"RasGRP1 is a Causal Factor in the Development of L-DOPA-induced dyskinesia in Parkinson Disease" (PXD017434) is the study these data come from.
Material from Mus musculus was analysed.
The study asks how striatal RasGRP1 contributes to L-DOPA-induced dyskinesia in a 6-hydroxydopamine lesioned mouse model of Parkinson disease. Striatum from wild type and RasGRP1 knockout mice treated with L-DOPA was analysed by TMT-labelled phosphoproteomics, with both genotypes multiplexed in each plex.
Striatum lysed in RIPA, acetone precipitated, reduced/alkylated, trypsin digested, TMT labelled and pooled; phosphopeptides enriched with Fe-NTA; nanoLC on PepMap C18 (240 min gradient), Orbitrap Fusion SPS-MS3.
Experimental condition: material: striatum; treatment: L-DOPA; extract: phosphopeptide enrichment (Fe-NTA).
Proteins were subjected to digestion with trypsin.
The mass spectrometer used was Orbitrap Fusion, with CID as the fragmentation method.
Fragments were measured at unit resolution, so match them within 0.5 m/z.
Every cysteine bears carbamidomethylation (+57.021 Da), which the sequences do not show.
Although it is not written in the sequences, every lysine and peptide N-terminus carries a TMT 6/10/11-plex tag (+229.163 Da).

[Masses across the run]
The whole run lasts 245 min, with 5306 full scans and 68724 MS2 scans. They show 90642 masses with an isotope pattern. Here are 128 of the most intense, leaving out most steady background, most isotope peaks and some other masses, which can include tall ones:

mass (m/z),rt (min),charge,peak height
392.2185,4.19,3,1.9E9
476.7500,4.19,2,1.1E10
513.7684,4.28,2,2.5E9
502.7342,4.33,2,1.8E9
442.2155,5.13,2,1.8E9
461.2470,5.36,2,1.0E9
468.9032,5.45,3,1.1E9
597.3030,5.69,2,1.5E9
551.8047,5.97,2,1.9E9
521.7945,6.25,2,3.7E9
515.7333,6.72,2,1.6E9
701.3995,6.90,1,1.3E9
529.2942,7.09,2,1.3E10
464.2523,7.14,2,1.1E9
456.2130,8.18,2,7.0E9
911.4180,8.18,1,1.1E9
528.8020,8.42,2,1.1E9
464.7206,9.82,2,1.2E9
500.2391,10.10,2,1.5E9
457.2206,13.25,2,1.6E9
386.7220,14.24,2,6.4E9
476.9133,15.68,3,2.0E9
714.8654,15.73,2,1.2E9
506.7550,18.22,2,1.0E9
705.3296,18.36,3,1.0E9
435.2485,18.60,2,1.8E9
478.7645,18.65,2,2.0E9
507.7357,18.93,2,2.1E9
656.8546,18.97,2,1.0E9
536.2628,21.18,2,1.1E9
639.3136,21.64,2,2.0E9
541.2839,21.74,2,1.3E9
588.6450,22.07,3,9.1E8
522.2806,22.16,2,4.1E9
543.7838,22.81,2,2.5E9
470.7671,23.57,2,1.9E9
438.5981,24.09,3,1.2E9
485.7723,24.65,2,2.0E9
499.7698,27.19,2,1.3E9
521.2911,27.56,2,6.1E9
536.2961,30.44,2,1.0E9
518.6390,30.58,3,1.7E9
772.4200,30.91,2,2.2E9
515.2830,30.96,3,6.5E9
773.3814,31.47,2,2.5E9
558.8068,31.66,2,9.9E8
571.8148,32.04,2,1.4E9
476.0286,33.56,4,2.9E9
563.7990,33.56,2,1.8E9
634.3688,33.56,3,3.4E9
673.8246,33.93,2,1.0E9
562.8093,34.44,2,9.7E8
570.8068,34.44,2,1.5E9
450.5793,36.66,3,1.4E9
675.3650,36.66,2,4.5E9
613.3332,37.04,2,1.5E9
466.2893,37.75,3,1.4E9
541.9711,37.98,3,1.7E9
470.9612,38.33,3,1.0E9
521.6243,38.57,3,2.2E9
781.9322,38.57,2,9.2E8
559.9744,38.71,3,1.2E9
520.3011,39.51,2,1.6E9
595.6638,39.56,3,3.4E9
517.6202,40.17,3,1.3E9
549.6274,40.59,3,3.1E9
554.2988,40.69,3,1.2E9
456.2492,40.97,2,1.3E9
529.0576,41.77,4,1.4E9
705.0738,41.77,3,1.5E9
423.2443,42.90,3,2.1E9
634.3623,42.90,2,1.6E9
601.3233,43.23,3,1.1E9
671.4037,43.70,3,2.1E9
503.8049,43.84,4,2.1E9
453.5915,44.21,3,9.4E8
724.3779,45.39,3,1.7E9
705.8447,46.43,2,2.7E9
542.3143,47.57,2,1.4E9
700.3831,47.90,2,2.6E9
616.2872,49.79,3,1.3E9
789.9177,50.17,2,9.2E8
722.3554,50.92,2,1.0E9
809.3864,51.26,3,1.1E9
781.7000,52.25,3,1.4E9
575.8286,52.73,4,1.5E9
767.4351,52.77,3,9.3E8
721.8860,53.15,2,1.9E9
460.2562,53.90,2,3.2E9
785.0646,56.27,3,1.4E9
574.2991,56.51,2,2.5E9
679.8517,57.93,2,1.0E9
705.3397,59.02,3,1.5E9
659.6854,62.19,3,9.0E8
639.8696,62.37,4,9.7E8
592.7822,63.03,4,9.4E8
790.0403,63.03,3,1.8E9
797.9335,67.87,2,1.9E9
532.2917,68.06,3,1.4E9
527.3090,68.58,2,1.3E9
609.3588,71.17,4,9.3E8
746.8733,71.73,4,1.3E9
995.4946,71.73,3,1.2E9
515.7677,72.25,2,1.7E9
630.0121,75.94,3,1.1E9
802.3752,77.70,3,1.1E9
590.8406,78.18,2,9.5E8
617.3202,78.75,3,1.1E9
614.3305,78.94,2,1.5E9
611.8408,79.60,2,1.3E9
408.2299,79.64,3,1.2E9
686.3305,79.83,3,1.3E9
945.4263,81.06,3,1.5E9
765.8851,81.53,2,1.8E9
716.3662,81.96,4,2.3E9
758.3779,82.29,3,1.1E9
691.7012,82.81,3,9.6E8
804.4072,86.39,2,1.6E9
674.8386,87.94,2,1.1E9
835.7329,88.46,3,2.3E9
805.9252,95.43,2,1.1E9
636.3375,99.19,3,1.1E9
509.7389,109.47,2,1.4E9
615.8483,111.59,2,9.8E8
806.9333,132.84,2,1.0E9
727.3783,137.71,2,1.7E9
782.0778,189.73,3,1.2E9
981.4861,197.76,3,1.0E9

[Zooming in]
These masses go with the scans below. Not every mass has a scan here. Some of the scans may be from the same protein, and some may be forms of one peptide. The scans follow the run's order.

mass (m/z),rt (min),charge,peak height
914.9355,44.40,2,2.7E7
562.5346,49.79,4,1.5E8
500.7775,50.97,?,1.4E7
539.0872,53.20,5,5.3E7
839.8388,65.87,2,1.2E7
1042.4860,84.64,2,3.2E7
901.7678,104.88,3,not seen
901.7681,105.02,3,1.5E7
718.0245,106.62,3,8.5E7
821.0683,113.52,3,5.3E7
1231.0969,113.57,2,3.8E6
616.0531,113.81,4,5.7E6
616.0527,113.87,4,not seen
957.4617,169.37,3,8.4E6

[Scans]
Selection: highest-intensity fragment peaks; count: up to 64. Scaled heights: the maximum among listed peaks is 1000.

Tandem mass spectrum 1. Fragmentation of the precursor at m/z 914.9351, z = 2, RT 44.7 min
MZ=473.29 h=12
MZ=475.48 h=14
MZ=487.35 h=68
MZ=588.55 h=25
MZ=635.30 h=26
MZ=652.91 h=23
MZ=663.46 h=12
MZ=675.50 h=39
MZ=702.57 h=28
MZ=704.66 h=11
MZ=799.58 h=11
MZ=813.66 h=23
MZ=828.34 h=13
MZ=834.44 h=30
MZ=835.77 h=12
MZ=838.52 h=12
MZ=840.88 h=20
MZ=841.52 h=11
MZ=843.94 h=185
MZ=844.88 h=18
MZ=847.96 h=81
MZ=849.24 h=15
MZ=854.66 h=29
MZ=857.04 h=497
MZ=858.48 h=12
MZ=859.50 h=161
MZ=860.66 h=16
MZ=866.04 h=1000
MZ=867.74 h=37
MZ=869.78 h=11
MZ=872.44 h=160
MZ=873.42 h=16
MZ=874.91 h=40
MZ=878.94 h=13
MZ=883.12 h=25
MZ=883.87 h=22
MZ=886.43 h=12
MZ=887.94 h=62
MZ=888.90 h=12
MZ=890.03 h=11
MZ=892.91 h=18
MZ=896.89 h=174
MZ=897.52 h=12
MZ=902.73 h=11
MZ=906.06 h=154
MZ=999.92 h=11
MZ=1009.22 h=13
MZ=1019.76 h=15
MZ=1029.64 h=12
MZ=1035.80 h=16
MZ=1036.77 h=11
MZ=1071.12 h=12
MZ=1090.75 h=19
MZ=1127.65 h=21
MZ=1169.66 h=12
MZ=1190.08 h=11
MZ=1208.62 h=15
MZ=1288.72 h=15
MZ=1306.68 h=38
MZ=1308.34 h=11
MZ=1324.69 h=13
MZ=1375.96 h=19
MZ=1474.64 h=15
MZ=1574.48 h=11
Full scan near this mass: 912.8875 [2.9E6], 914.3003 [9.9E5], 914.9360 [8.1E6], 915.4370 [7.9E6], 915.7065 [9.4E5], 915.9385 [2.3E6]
Fragment matches: 487.35: y5, 588.55: y6, 675.50: y7, 702.57: b5, 859.50: y9, 860.66: y9 13C, 866.04: p-H3PO4^2+, 872.44: b7-H3PO4, 873.42: b7-H3PO4 13C, 906.06: p-H2O^2+, 1029.64: y11-H3PO4, 1127.65: y11
Top hit: TGSVQTS[Phospho]PSSTPGTGR (weak) or TGSVQTSPS[Phospho]STPGTGR (very weak) or TGSVQT[Phospho]SPSSTPGTGR (very weak)
Localization is not certain.
Protein: Regulating synaptic membrane exocytosis protein 2 (Rims2, Q9EQZ7)

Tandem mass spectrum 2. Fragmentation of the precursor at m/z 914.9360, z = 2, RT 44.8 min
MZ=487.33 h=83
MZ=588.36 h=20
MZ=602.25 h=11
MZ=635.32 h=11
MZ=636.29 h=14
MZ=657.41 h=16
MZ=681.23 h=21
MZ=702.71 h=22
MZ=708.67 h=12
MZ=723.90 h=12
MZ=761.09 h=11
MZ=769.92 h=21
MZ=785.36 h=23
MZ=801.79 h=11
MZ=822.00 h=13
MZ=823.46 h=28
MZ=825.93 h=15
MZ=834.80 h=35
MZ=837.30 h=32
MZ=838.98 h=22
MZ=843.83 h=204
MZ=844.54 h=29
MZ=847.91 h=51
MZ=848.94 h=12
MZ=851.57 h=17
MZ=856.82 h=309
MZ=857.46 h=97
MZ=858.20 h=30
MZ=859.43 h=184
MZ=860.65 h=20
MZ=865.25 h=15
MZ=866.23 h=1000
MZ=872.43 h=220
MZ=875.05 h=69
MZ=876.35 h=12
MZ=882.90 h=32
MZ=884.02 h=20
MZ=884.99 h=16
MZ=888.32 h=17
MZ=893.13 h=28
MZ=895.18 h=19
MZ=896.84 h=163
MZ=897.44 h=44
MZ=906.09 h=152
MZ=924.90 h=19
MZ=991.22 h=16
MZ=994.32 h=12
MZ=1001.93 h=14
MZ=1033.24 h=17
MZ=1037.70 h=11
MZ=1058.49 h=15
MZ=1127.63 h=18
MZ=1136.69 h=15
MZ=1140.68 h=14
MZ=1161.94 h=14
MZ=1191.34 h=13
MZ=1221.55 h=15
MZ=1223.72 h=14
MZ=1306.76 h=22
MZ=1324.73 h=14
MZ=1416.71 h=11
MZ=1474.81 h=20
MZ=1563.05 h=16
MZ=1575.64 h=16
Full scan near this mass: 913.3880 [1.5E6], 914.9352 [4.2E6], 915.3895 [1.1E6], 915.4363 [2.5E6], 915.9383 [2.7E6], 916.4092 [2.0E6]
Fragment matches: 487.33: y5, 588.36: y6, 785.36: b6-H2O, 859.43: y9, 866.23: p-H3PO4^2+, 872.43: b7-H3PO4, 906.09: p-H2O^2+
Top hit: TGSVQTS[Phospho]PSSTPGTGR (moderate) or TGSVQT[Phospho]SPSSTPGTGR (very weak)
Localization is not certain.
Protein: Regulating synaptic membrane exocytosis protein 2 (Rims2, Q9EQZ7)

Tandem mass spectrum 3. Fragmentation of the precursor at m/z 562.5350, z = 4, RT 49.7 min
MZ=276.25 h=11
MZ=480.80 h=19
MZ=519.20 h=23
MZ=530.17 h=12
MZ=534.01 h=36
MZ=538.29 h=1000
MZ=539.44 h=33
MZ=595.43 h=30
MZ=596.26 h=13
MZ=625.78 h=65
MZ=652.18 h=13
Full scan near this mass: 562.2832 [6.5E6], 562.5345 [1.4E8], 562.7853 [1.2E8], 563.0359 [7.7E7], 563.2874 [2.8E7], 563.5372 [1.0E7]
Fragment matches: 538.29: p-H3PO4^4+
Top hit: SKEEQELHDIHS[Phospho]TR (moderate) or SKEEQELHDIHST[Phospho]R (very weak) or S[Phospho]KEEQELHDIHSTR (very weak)
Localization is not certain.
Protein: Neuronal membrane glycoprotein M6-a (Gpm6a, P35802)

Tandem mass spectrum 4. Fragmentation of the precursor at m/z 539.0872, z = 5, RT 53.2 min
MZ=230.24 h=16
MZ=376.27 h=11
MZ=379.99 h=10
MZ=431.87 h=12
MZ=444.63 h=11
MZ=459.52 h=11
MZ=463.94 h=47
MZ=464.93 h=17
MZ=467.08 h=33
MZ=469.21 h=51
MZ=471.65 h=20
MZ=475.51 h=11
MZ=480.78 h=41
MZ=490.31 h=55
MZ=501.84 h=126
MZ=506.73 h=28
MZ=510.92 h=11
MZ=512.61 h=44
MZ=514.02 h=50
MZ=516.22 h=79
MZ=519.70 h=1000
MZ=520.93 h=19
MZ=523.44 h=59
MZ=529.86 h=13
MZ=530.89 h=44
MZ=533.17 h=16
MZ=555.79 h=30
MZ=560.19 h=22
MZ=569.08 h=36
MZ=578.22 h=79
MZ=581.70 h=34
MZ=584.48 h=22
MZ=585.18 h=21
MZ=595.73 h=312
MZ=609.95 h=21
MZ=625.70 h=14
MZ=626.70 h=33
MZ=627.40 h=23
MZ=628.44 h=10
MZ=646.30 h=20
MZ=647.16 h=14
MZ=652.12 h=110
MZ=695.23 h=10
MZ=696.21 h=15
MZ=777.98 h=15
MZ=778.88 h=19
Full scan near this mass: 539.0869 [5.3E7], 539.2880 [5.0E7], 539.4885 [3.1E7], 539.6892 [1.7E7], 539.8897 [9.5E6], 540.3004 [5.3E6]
Fragment matches: 501.84: y10^3+, 519.70: p-H3PO4^5+, 530.89: b5^2+, 595.73: b6^2+, 652.12: b7^2+
Top hit: SKEEQELHDIHS[Phospho]TRSK (weak) or SKEEQELHDIHSTRS[Phospho]K (very weak) or SKEEQELHDIHST[Phospho]RSK (very weak)
Localization is not certain.
Protein: Neuronal membrane glycoprotein M6-a (Gpm6a, P35802)

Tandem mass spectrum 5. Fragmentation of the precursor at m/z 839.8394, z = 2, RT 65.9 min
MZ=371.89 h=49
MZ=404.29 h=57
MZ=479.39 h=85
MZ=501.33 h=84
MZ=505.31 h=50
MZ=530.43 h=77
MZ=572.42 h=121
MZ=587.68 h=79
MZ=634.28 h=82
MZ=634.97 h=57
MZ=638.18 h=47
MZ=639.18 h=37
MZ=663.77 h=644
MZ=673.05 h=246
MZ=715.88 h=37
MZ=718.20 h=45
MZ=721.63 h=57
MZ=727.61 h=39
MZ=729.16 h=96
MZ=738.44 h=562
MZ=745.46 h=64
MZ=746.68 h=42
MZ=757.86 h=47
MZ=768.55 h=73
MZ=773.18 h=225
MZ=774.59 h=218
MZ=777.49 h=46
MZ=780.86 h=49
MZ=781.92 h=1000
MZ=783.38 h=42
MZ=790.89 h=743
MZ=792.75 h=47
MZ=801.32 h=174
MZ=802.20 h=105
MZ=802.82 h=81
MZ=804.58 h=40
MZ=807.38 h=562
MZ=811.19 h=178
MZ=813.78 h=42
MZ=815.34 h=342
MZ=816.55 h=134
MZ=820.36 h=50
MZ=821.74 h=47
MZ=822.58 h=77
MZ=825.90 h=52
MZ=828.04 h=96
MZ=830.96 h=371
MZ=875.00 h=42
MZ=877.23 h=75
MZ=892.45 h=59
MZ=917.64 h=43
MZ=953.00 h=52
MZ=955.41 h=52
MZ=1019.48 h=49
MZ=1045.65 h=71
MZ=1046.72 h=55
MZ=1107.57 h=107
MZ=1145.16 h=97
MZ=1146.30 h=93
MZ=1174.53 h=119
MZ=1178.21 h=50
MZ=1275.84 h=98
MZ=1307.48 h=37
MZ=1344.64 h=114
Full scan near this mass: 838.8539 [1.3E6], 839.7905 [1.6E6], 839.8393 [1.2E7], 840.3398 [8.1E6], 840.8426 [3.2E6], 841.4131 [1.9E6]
Fragment matches: 404.29: y3, 501.33: b3, 505.31: y4, 572.42: b4, 634.28: y5, 790.89: p-H3PO4^2+, 830.96: p-H2O^2+, 877.23: y7, 917.64: b7, 1045.65: b8, 1046.72: b8 13C, 1107.57: y9, 1174.53: b9, 1275.84: b10, 1307.48: y11, 1344.64: b11-H3PO4
Top hit: AAEATEDQETS[Phospho]MS (strong) or AAEATEDQET[Phospho]SMS (very weak)
Localization is not certain.
Protein: Caytaxin (Atcay, Q8BHE3)

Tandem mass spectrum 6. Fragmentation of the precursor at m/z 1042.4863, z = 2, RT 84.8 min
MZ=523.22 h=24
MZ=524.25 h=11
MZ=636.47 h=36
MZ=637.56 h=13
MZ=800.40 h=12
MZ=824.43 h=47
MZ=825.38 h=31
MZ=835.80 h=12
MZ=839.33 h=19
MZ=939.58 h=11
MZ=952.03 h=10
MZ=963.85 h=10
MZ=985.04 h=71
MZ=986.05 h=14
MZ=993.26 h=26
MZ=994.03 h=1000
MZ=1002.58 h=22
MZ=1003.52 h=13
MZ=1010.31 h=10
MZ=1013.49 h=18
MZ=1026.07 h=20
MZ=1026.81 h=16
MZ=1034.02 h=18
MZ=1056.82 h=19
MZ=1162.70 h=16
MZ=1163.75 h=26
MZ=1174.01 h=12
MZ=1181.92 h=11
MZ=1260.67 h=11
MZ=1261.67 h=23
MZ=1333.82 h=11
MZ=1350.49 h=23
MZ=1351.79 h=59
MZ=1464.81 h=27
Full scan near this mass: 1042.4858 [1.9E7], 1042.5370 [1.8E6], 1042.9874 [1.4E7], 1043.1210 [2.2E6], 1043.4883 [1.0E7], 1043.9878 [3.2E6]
Fragment matches: 523.22: b3-H3PO4, 636.47: b4-H3PO4, 637.56: b4-H3PO4 13C, 824.43: y7, 825.38: y7 13C, 1162.70: b9-H3PO4, 1350.49: y12
Top hit: SHS[Phospho]LPNSLDYAQASER (weak) or S[Phospho]HSLPNSLDYAQASER (very weak)
Localization is not certain.
Protein: Regulator of microtubule dynamics protein 3 (Rmdn3, Q3UJU9)

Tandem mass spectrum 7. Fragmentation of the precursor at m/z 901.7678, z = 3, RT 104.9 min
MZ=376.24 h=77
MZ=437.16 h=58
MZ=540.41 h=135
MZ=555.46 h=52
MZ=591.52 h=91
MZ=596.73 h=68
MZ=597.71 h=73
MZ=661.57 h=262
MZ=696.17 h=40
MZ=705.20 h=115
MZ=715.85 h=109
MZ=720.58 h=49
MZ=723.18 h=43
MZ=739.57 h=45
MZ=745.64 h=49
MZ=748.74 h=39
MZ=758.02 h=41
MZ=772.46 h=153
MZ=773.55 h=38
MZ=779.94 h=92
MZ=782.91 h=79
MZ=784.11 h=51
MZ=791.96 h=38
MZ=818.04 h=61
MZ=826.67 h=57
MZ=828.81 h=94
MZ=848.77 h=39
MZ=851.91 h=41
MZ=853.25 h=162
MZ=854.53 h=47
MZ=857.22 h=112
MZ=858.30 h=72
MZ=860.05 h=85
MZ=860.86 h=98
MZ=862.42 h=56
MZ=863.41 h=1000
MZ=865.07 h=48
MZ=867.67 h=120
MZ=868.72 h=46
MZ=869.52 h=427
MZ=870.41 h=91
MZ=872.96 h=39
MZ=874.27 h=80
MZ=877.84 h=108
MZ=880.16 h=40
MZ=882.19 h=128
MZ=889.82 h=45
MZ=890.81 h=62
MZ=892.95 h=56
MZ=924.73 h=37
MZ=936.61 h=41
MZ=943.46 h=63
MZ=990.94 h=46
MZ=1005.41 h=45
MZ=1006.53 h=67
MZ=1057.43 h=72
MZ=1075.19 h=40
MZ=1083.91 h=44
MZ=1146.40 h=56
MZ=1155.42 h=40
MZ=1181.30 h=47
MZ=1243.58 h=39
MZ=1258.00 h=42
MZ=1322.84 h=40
Fragment matches: 376.24: y1, 540.41: b8^2+, 555.46: b3, 591.52: y3, 661.57: b10^2+, 705.20: b11^2+, 720.58: y4, 748.74: b12^2+, 791.96: b13^2+, 863.41: y14-H3PO4^2+, 867.67: y5, 868.72: y5 13C, 869.52: p-H3PO4^3+, 936.61: y6-H3PO4, 1075.19: y17^2+, 1181.30: y19^2+
Top hit: IPDSTHAQLESSSSS[Phospho]FESQK (very weak) or IPDSTHAQLESS[Phospho]SSSFESQK (very weak) or IPDSTHAQLESSS[Phospho]SSFESQK (very weak) or IPDSTHAQLESSSS[Phospho]SFESQK (very weak)
Localization is not certain.
Protein: Regulating synaptic membrane exocytosis protein 2 (Rims2, Q9EQZ7), if the peptide is right

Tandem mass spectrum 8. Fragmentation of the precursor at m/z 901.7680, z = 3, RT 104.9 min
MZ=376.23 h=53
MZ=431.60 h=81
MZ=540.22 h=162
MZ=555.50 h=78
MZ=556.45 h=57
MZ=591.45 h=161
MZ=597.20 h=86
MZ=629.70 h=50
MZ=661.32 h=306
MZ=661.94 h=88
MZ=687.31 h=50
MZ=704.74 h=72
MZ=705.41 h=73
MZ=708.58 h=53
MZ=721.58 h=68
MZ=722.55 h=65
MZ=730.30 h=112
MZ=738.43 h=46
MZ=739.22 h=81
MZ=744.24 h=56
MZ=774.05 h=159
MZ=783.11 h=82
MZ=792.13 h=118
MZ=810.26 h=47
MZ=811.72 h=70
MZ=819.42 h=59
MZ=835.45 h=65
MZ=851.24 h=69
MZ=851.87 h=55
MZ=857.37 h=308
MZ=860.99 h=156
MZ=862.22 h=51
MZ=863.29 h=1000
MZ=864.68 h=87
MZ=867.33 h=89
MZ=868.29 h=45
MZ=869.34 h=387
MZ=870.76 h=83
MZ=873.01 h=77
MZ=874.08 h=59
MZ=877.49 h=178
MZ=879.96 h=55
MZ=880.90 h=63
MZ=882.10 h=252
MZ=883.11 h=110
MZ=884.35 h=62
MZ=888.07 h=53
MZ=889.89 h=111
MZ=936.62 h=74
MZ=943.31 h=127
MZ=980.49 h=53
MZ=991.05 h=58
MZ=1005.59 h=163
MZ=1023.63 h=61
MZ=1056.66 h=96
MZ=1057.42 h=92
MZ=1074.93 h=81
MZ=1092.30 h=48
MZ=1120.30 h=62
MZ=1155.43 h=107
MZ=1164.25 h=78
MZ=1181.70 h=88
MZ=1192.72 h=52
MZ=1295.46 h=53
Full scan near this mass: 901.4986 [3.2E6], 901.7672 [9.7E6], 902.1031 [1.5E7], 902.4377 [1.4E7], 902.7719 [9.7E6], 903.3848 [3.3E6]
Fragment matches: 376.23: y1, 540.22: b8^2+, 555.50: b3, 591.45: y3, 597.20: b9^2+, 661.32: b10^2+, 783.11: b13-H2O^2+, 792.13: b13^2+, 835.45: b14^2+, 863.29: y14-H3PO4^2+, 867.33: y5, 868.29: y5 13C, 869.34: p-H3PO4^3+, 936.62: y6-H3PO4, 1023.63: y7-H3PO4, 1074.93: y17^2+, 1155.43: b19-H2O^2+, 1192.72: b9, 1295.46: y9
Top hit: IPDSTHAQLESSSSS[Phospho]FESQK (moderate) or IPDSTHAQLESS[Phospho]SSSFESQK (very weak) or IPDSTHAQLESSSS[Phospho]SFESQK (very weak) or IPDSTHAQLESSS[Phospho]SSFESQK (very weak)
Localization is not certain.
Protein: Regulating synaptic membrane exocytosis protein 2 (Rims2, Q9EQZ7)

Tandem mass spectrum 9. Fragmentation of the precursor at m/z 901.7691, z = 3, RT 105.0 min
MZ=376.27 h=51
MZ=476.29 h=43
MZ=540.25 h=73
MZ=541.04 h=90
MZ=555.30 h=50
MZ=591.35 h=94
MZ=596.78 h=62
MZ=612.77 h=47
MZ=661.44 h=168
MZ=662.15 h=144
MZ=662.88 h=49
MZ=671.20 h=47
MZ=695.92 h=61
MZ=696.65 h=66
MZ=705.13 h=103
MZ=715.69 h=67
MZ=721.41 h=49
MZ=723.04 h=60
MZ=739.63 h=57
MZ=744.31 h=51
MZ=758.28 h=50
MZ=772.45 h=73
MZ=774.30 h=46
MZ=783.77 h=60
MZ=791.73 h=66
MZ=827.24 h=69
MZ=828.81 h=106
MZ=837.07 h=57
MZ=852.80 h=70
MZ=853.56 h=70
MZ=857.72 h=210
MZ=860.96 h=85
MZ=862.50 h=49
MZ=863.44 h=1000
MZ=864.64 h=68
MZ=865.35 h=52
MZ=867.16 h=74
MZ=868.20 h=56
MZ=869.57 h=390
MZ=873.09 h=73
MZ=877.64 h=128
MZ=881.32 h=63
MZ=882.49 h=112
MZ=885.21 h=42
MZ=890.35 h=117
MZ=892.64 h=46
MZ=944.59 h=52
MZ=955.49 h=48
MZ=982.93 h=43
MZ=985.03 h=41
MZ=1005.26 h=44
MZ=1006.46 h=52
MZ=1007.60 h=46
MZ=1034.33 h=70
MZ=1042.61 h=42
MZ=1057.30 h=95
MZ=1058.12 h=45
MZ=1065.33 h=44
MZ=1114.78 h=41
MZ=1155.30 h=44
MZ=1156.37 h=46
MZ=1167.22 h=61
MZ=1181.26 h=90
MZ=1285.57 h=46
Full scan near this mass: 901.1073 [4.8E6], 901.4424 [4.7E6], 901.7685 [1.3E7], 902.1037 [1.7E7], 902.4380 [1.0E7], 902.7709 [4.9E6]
Fragment matches: 376.27: y1, 555.30: b3, 591.35: y3, 661.44: b10^2+, 705.13: b11^2+, 863.44: y14-H3PO4^2+, 869.57: p-H3PO4^3+, 1034.33: y6, 1057.30: b17^2+, 1181.26: y19^2+
Top hit: IPDSTHAQLESSSSS[Phospho]FESQK (weak) or IPDSTHAQLESSSS[Phospho]SFESQK (very weak) or IPDSTHAQLES[Phospho]SSSSFESQK (very weak) or IPDSTHAQLESSSSSFES[Phospho]QK (very weak)
Localization is not certain.
Protein: Regulating synaptic membrane exocytosis protein 2 (Rims2, Q9EQZ7)

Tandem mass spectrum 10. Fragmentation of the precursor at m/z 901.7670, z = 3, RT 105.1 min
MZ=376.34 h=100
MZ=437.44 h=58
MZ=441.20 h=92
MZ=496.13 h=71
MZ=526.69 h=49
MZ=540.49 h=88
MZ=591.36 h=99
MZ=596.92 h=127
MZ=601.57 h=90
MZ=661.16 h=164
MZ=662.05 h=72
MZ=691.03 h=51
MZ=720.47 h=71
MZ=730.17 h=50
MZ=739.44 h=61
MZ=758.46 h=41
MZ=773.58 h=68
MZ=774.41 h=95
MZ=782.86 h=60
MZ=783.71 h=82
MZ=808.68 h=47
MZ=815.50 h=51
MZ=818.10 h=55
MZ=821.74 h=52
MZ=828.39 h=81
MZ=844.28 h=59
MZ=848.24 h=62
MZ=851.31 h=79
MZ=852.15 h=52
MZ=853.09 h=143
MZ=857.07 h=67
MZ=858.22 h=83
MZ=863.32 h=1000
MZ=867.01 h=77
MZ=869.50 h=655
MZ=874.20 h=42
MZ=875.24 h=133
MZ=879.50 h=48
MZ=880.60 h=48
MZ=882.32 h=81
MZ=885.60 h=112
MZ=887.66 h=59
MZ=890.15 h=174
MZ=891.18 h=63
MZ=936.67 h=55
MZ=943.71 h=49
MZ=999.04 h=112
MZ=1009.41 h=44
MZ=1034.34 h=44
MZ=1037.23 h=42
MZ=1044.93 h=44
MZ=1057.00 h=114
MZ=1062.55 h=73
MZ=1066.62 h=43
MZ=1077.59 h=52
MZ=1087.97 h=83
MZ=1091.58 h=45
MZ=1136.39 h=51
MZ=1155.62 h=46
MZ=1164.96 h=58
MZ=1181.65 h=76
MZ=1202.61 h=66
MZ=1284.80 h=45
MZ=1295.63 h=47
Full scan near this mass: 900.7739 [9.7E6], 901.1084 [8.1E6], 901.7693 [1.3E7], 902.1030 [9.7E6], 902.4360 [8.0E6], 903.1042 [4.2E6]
Fragment matches: 376.34: y1, 441.20: b6^2+, 540.49: b8^2+, 591.36: y3, 596.92: b9^2+, 661.16: b10^2+, 720.47: y4, 739.44: b12-H3PO4^2+, 782.86: b13-H3PO4^2+, 828.39: y13-H3PO4^2+, 863.32: y14-H3PO4^2+, 869.50: p-H3PO4^3+, 875.24: b14^2+, 943.71: b16-H3PO4^2+, 1057.00: b17^2+, 1062.55: b8-NH3, 1295.63: y9
Top hit: IPDSTHAQLESS[Phospho]SSSFESQK (weak) or IPDSTHAQLESSS[Phospho]SSFESQK (very weak) or IPDSTHAQLES[Phospho]SSSSFESQK (very weak) or IPDSTHAQLESSSS[Phospho]SFESQK (very weak)
Localization is not certain.
Protein: Regulating synaptic membrane exocytosis protein 2 (Rims2, Q9EQZ7)

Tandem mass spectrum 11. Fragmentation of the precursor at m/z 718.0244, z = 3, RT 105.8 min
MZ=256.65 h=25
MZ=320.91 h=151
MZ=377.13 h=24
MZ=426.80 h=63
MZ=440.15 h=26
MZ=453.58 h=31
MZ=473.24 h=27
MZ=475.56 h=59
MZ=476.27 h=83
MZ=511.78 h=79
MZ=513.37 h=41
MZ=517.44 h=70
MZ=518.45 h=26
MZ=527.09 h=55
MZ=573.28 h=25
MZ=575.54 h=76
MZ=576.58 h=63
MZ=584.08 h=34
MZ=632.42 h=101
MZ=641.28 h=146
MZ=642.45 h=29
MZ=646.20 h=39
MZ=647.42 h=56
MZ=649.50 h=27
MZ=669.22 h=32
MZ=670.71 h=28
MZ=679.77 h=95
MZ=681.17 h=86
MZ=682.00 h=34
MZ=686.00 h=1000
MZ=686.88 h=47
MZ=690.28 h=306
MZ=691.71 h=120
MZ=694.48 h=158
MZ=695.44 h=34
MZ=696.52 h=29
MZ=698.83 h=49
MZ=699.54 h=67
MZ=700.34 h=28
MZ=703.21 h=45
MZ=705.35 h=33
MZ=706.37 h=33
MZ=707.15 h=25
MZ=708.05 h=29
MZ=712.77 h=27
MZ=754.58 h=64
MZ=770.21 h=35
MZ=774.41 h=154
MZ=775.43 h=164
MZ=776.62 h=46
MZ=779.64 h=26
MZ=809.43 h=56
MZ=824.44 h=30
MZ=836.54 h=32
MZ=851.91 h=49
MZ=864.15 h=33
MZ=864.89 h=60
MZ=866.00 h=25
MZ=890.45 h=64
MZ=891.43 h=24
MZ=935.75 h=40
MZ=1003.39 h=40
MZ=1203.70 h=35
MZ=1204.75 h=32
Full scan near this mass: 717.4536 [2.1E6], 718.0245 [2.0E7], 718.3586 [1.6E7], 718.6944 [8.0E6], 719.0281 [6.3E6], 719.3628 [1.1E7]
Fragment matches: 320.91: b3^2+, 476.27: y7^2+, 690.28: y11-H2O^2+, 694.48: b10^2+, 699.54: y11^2+
Top hit: S[Phospho]GWDPHRGADTVSTK (very weak) or SGWDPHRGADTVS[Phospho]TK (very weak) or SGWDPHRGADTVST[Phospho]K (very weak)
Localization is not certain.
Protein: Regulating synaptic membrane exocytosis protein 2 (Rims2, Q9EQZ7), if the peptide is right

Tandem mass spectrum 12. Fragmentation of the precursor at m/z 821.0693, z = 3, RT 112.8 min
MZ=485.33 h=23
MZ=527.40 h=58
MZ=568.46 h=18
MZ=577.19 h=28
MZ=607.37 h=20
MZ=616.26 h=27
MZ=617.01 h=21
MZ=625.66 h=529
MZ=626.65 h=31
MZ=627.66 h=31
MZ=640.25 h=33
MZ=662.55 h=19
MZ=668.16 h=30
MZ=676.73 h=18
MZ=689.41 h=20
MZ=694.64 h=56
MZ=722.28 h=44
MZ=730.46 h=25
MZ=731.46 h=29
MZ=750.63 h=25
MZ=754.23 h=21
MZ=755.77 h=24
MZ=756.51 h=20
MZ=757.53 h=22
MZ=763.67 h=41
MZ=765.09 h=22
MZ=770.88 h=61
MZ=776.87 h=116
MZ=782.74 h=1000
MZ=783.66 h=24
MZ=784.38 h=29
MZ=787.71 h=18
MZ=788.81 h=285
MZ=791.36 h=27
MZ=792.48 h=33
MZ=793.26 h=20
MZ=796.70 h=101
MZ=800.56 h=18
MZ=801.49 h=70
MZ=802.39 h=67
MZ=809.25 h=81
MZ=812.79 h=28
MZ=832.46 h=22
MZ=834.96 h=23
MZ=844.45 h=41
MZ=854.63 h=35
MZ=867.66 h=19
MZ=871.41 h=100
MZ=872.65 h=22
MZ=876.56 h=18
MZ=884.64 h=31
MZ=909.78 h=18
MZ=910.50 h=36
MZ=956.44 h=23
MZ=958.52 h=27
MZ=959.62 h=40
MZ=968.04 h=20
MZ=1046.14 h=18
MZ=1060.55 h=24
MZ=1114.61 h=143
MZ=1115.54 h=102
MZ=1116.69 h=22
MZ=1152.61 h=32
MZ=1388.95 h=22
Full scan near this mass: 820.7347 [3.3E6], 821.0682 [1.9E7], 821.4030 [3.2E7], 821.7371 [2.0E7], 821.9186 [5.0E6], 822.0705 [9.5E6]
Fragment matches: 527.40: y5, 625.66: y12^2+, 640.25: y6, 754.23: y7, 871.41: b7, 958.52: b8, 1114.61: b10-H3PO4, 1115.54: b10-H3PO4 13C, 1152.61: y11
Top hit: LGGAVEDSSS[Phospho]PPSTLNLSGAHR (moderate) or LGGAVEDSS[Phospho]SPPSTLNLSGAHR (very weak) or LGGAVEDSSSPPST[Phospho]LNLSGAHR (very weak) or LGGAVEDSSSPPS[Phospho]TLNLSGAHR (very weak)
Localization is not certain.
Protein: Caytaxin (Atcay, Q8BHE3)

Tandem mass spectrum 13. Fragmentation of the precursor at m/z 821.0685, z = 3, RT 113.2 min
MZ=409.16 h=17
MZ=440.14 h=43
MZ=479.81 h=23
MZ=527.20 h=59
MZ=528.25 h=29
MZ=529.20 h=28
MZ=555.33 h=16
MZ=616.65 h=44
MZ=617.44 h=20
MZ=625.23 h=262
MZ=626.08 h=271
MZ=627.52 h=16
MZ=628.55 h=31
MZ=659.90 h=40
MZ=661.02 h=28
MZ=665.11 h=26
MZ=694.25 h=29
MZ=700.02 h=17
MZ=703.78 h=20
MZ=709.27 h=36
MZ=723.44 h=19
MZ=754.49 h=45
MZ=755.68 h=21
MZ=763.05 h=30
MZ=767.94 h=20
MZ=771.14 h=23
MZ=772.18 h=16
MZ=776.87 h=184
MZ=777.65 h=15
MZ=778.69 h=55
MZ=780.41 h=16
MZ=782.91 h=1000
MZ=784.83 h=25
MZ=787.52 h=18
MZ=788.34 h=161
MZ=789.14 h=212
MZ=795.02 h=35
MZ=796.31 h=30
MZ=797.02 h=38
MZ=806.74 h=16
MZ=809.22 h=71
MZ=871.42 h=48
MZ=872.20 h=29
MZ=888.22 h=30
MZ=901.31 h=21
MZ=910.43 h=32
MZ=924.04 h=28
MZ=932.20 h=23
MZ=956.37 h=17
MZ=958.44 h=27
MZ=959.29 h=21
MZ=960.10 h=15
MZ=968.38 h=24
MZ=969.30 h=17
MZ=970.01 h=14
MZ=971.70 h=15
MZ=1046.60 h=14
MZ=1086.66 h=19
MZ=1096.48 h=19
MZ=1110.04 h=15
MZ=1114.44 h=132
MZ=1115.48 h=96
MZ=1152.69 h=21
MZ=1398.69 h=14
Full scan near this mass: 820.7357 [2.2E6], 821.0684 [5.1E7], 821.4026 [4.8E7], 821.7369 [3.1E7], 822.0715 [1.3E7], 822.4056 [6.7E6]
Fragment matches: 440.14: y4, 527.20: y5, 625.23: y12^2+, 659.90: y13-H3PO4^2+, 754.49: y7, 755.68: y7 13C, 788.34: p-H3PO4^3+, 871.42: b7, 958.44: b8, 959.29: b8 13C, 1114.44: b10-H3PO4, 1115.48: b10-H3PO4 13C, 1152.69: y11
Top hit: LGGAVEDSSS[Phospho]PPSTLNLSGAHR (strong) or LGGAVEDSSSPPS[Phospho]TLNLSGAHR (very weak)
Localization is not certain.
Protein: Caytaxin (Atcay, Q8BHE3)

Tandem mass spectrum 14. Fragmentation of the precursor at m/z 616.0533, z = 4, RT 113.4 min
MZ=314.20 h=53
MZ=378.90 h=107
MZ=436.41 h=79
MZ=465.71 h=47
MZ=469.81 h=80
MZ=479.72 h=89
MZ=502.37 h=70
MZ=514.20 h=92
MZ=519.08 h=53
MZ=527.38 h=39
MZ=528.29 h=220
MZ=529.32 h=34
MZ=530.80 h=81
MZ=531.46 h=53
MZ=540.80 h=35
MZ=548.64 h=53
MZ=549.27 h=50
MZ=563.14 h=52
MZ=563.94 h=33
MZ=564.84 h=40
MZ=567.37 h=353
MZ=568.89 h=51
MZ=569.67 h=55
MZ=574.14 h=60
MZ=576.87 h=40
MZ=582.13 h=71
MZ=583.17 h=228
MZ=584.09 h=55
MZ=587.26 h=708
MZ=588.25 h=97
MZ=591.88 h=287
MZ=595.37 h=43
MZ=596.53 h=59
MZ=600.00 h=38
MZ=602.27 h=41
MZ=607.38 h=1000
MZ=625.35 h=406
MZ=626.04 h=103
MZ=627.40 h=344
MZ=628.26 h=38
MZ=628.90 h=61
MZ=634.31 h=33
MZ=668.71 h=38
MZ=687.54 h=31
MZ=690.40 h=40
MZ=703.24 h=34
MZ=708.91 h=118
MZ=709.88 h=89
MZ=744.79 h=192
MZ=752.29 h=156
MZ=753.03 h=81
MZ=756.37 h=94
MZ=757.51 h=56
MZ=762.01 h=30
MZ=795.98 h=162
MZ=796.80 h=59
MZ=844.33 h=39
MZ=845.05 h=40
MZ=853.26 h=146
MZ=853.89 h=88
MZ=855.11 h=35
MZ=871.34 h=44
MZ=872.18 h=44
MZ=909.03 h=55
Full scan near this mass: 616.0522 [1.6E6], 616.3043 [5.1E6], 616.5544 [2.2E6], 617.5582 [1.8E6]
Same neutral mass as scan 13, in a different charge state and at about the same time. Recurring here: scan 13's b7, y5 and y12^2+.
Fragment matches: 378.90: b6^2+ or y11-H2O^3+, 527.38: y5, 528.29: b4, 529.32: b4 13C, 576.87: y11^2+, 591.88: p-H3PO4^4+, 625.35: y12^2+, 627.40: b5, 628.26: b5 13C, 708.91: y13^2+, 752.29: y14^2+, 756.37: b6, 757.51: b6 13C, 795.98: y15^2+, 853.26: y16^2+, 871.34: b7
Top hit: LGGAVEDSSS[Phospho]PPSTLNLSGAHR (weak) or LGGAVEDSS[Phospho]SPPSTLNLSGAHR (weak)
Localization is not certain.
Protein: Caytaxin (Atcay, Q8BHE3)

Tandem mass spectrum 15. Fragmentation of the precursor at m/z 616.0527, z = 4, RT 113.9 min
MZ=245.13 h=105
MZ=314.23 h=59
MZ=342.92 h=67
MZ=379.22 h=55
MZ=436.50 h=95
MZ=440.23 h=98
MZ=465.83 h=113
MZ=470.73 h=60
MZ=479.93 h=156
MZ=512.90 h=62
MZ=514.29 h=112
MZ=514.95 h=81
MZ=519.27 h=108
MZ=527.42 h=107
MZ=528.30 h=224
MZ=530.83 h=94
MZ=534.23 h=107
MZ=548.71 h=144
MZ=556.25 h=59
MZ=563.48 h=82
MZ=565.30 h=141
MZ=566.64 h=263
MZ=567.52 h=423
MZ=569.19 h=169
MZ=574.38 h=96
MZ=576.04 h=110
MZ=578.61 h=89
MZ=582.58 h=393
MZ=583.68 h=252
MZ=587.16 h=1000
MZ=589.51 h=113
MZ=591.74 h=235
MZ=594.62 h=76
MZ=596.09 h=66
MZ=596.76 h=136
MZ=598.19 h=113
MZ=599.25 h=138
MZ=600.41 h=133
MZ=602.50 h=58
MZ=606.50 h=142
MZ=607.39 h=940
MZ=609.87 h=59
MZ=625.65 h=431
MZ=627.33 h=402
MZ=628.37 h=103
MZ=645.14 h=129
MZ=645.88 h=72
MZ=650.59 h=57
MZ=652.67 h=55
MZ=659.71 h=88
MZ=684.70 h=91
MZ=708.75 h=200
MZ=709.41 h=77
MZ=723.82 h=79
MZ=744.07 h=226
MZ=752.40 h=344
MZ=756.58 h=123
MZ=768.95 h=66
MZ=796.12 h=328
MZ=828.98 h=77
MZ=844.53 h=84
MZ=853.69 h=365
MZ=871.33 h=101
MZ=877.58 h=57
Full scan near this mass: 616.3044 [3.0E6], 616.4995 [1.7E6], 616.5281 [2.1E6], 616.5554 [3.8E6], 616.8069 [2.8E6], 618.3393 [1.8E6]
Fragment matches: 440.23: y4, 528.30: b4, 591.74: p-H3PO4^4+, 607.39: y5, 627.33: b5, 628.37: b5 13C, 708.75: y13^2+, 752.40: y14^2+, 756.58: b6, 796.12: y15^2+, 853.69: y16^2+, 871.33: b7 or b16^2+
Top hit: LGGAVEDSSSPPSTLNLS[Phospho]GAHR (moderate) or LGGAVEDSSSPPS[Phospho]TLNLSGAHR (very weak) or LGGAVEDSSSPPST[Phospho]LNLSGAHR (very weak)
Localization is not certain.
Protein: Caytaxin (Atcay, Q8BHE3)

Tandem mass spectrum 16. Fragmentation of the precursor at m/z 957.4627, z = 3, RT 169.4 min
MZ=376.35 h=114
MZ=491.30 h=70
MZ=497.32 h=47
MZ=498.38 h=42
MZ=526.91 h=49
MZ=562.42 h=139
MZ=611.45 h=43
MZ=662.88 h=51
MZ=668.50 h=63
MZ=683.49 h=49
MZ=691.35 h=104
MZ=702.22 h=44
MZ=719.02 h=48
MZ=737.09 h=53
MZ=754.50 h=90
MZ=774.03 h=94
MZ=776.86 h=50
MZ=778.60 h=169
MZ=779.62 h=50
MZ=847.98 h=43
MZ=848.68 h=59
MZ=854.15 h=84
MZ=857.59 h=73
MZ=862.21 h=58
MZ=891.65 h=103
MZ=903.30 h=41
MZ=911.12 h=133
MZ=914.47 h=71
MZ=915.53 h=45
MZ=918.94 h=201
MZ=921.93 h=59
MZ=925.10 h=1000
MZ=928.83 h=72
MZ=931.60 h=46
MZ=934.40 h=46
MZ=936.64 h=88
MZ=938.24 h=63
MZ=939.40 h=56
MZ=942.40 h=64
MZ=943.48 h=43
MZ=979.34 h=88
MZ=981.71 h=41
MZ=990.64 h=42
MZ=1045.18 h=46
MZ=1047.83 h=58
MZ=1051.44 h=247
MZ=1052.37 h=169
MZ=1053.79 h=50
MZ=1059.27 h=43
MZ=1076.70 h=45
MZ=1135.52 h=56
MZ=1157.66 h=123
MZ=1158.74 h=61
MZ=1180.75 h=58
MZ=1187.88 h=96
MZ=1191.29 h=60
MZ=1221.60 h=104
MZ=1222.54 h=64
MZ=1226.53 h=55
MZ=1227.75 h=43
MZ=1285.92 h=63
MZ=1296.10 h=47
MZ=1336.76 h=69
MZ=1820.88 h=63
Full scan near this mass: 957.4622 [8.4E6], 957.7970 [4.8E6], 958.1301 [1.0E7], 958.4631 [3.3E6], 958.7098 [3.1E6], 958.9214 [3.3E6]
Fragment matches: 376.35: y1, 491.30: y2, 497.32: b3, 562.42: y3, 611.45: y9^2+, 683.49: b5, 691.35: y4, 719.02: b13-H3PO4^2+, 754.50: b6, 774.03: y12^2+, 778.60: y5, 779.62: y5 13C, 854.15: b15^2+, 857.59: y13^2+, 891.65: y6, 914.47: b7, 915.53: b7 13C, 921.93: y14^2+, 925.10: p-H3PO4^3+, 979.34: y16^2+, 990.64: b17^2+, 1051.44: y7, 1052.37: y7 13C, 1059.27: y17^2+, 1157.66: b10, 1158.74: b10 13C, 1187.88: y20^2+, 1221.60: y9, 1222.54: y9 13C, 1226.53: b11-H3PO4, 1285.92: y22^2+, 1336.76: y10
Top hit: APVSVACGGES[Phospho]PLDGICLSEADK (very strong)
Protein: Transforming acidic coiled-coil-containing protein 1 (Tacc1, Q6Y685)

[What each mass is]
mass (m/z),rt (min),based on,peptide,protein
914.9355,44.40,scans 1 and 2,TGSVQTS[Phospho]PSSTPGTGR (site uncertain),Rims2
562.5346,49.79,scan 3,SKEEQELHDIHS[Phospho]TR (site uncertain),Gpm6a
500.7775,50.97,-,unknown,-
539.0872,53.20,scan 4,SKEEQELHDIHS[Phospho]TRSK (site uncertain),Gpm6a
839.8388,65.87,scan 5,AAEATEDQETS[Phospho]MS (site uncertain),Atcay
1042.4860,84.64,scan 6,SHS[Phospho]LPNSLDYAQASER (site uncertain),Rmdn3
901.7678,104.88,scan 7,IPDSTHAQLESSSSS[Phospho]FESQK (only a guess),"Rims2, if the peptide is right"
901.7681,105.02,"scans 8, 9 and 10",IPDSTHAQLESSSSS[Phospho]FESQK (site uncertain),Rims2
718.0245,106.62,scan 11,S[Phospho]GWDPHRGADTVSTK (only a guess),"Rims2, if the peptide is right"
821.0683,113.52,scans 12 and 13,LGGAVEDSSS[Phospho]PPSTLNLSGAHR (site uncertain),Atcay
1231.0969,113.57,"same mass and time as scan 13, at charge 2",LGGAVEDSSS[Phospho]PPSTLNLSGAHR (site uncertain),Atcay
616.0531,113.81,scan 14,LGGAVEDSSS[Phospho]PPSTLNLSGAHR (site uncertain),Atcay
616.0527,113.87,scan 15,LGGAVEDSSSPPSTLNLS[Phospho]GAHR (site uncertain),Atcay
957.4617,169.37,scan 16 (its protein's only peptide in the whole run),APVSVACGGES[Phospho]PLDGICLSEADK,Tacc1 (rests on one peptide)

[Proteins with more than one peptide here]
- Scans 1, 2, 8, 9 and 10: 2 peptides of Regulating synaptic membrane exocytosis protein 2 (Rims2, Q9EQZ7). These scans cover residues 771-790 and 1089-1104 of its 1530 residues. Scans 7 and 11 may belong here too.
- Scans 3 and 4: 2 peptides of Neuronal membrane glycoprotein M6-a (Gpm6a, P35802). These scans cover residues 256-271 of its 278 residues.
- Scans 5, 12, 13, 14 and 15: 2 peptides of Caytaxin (Atcay, Q8BHE3). These scans cover residues 37-58 and 360-372 of its 372 residues.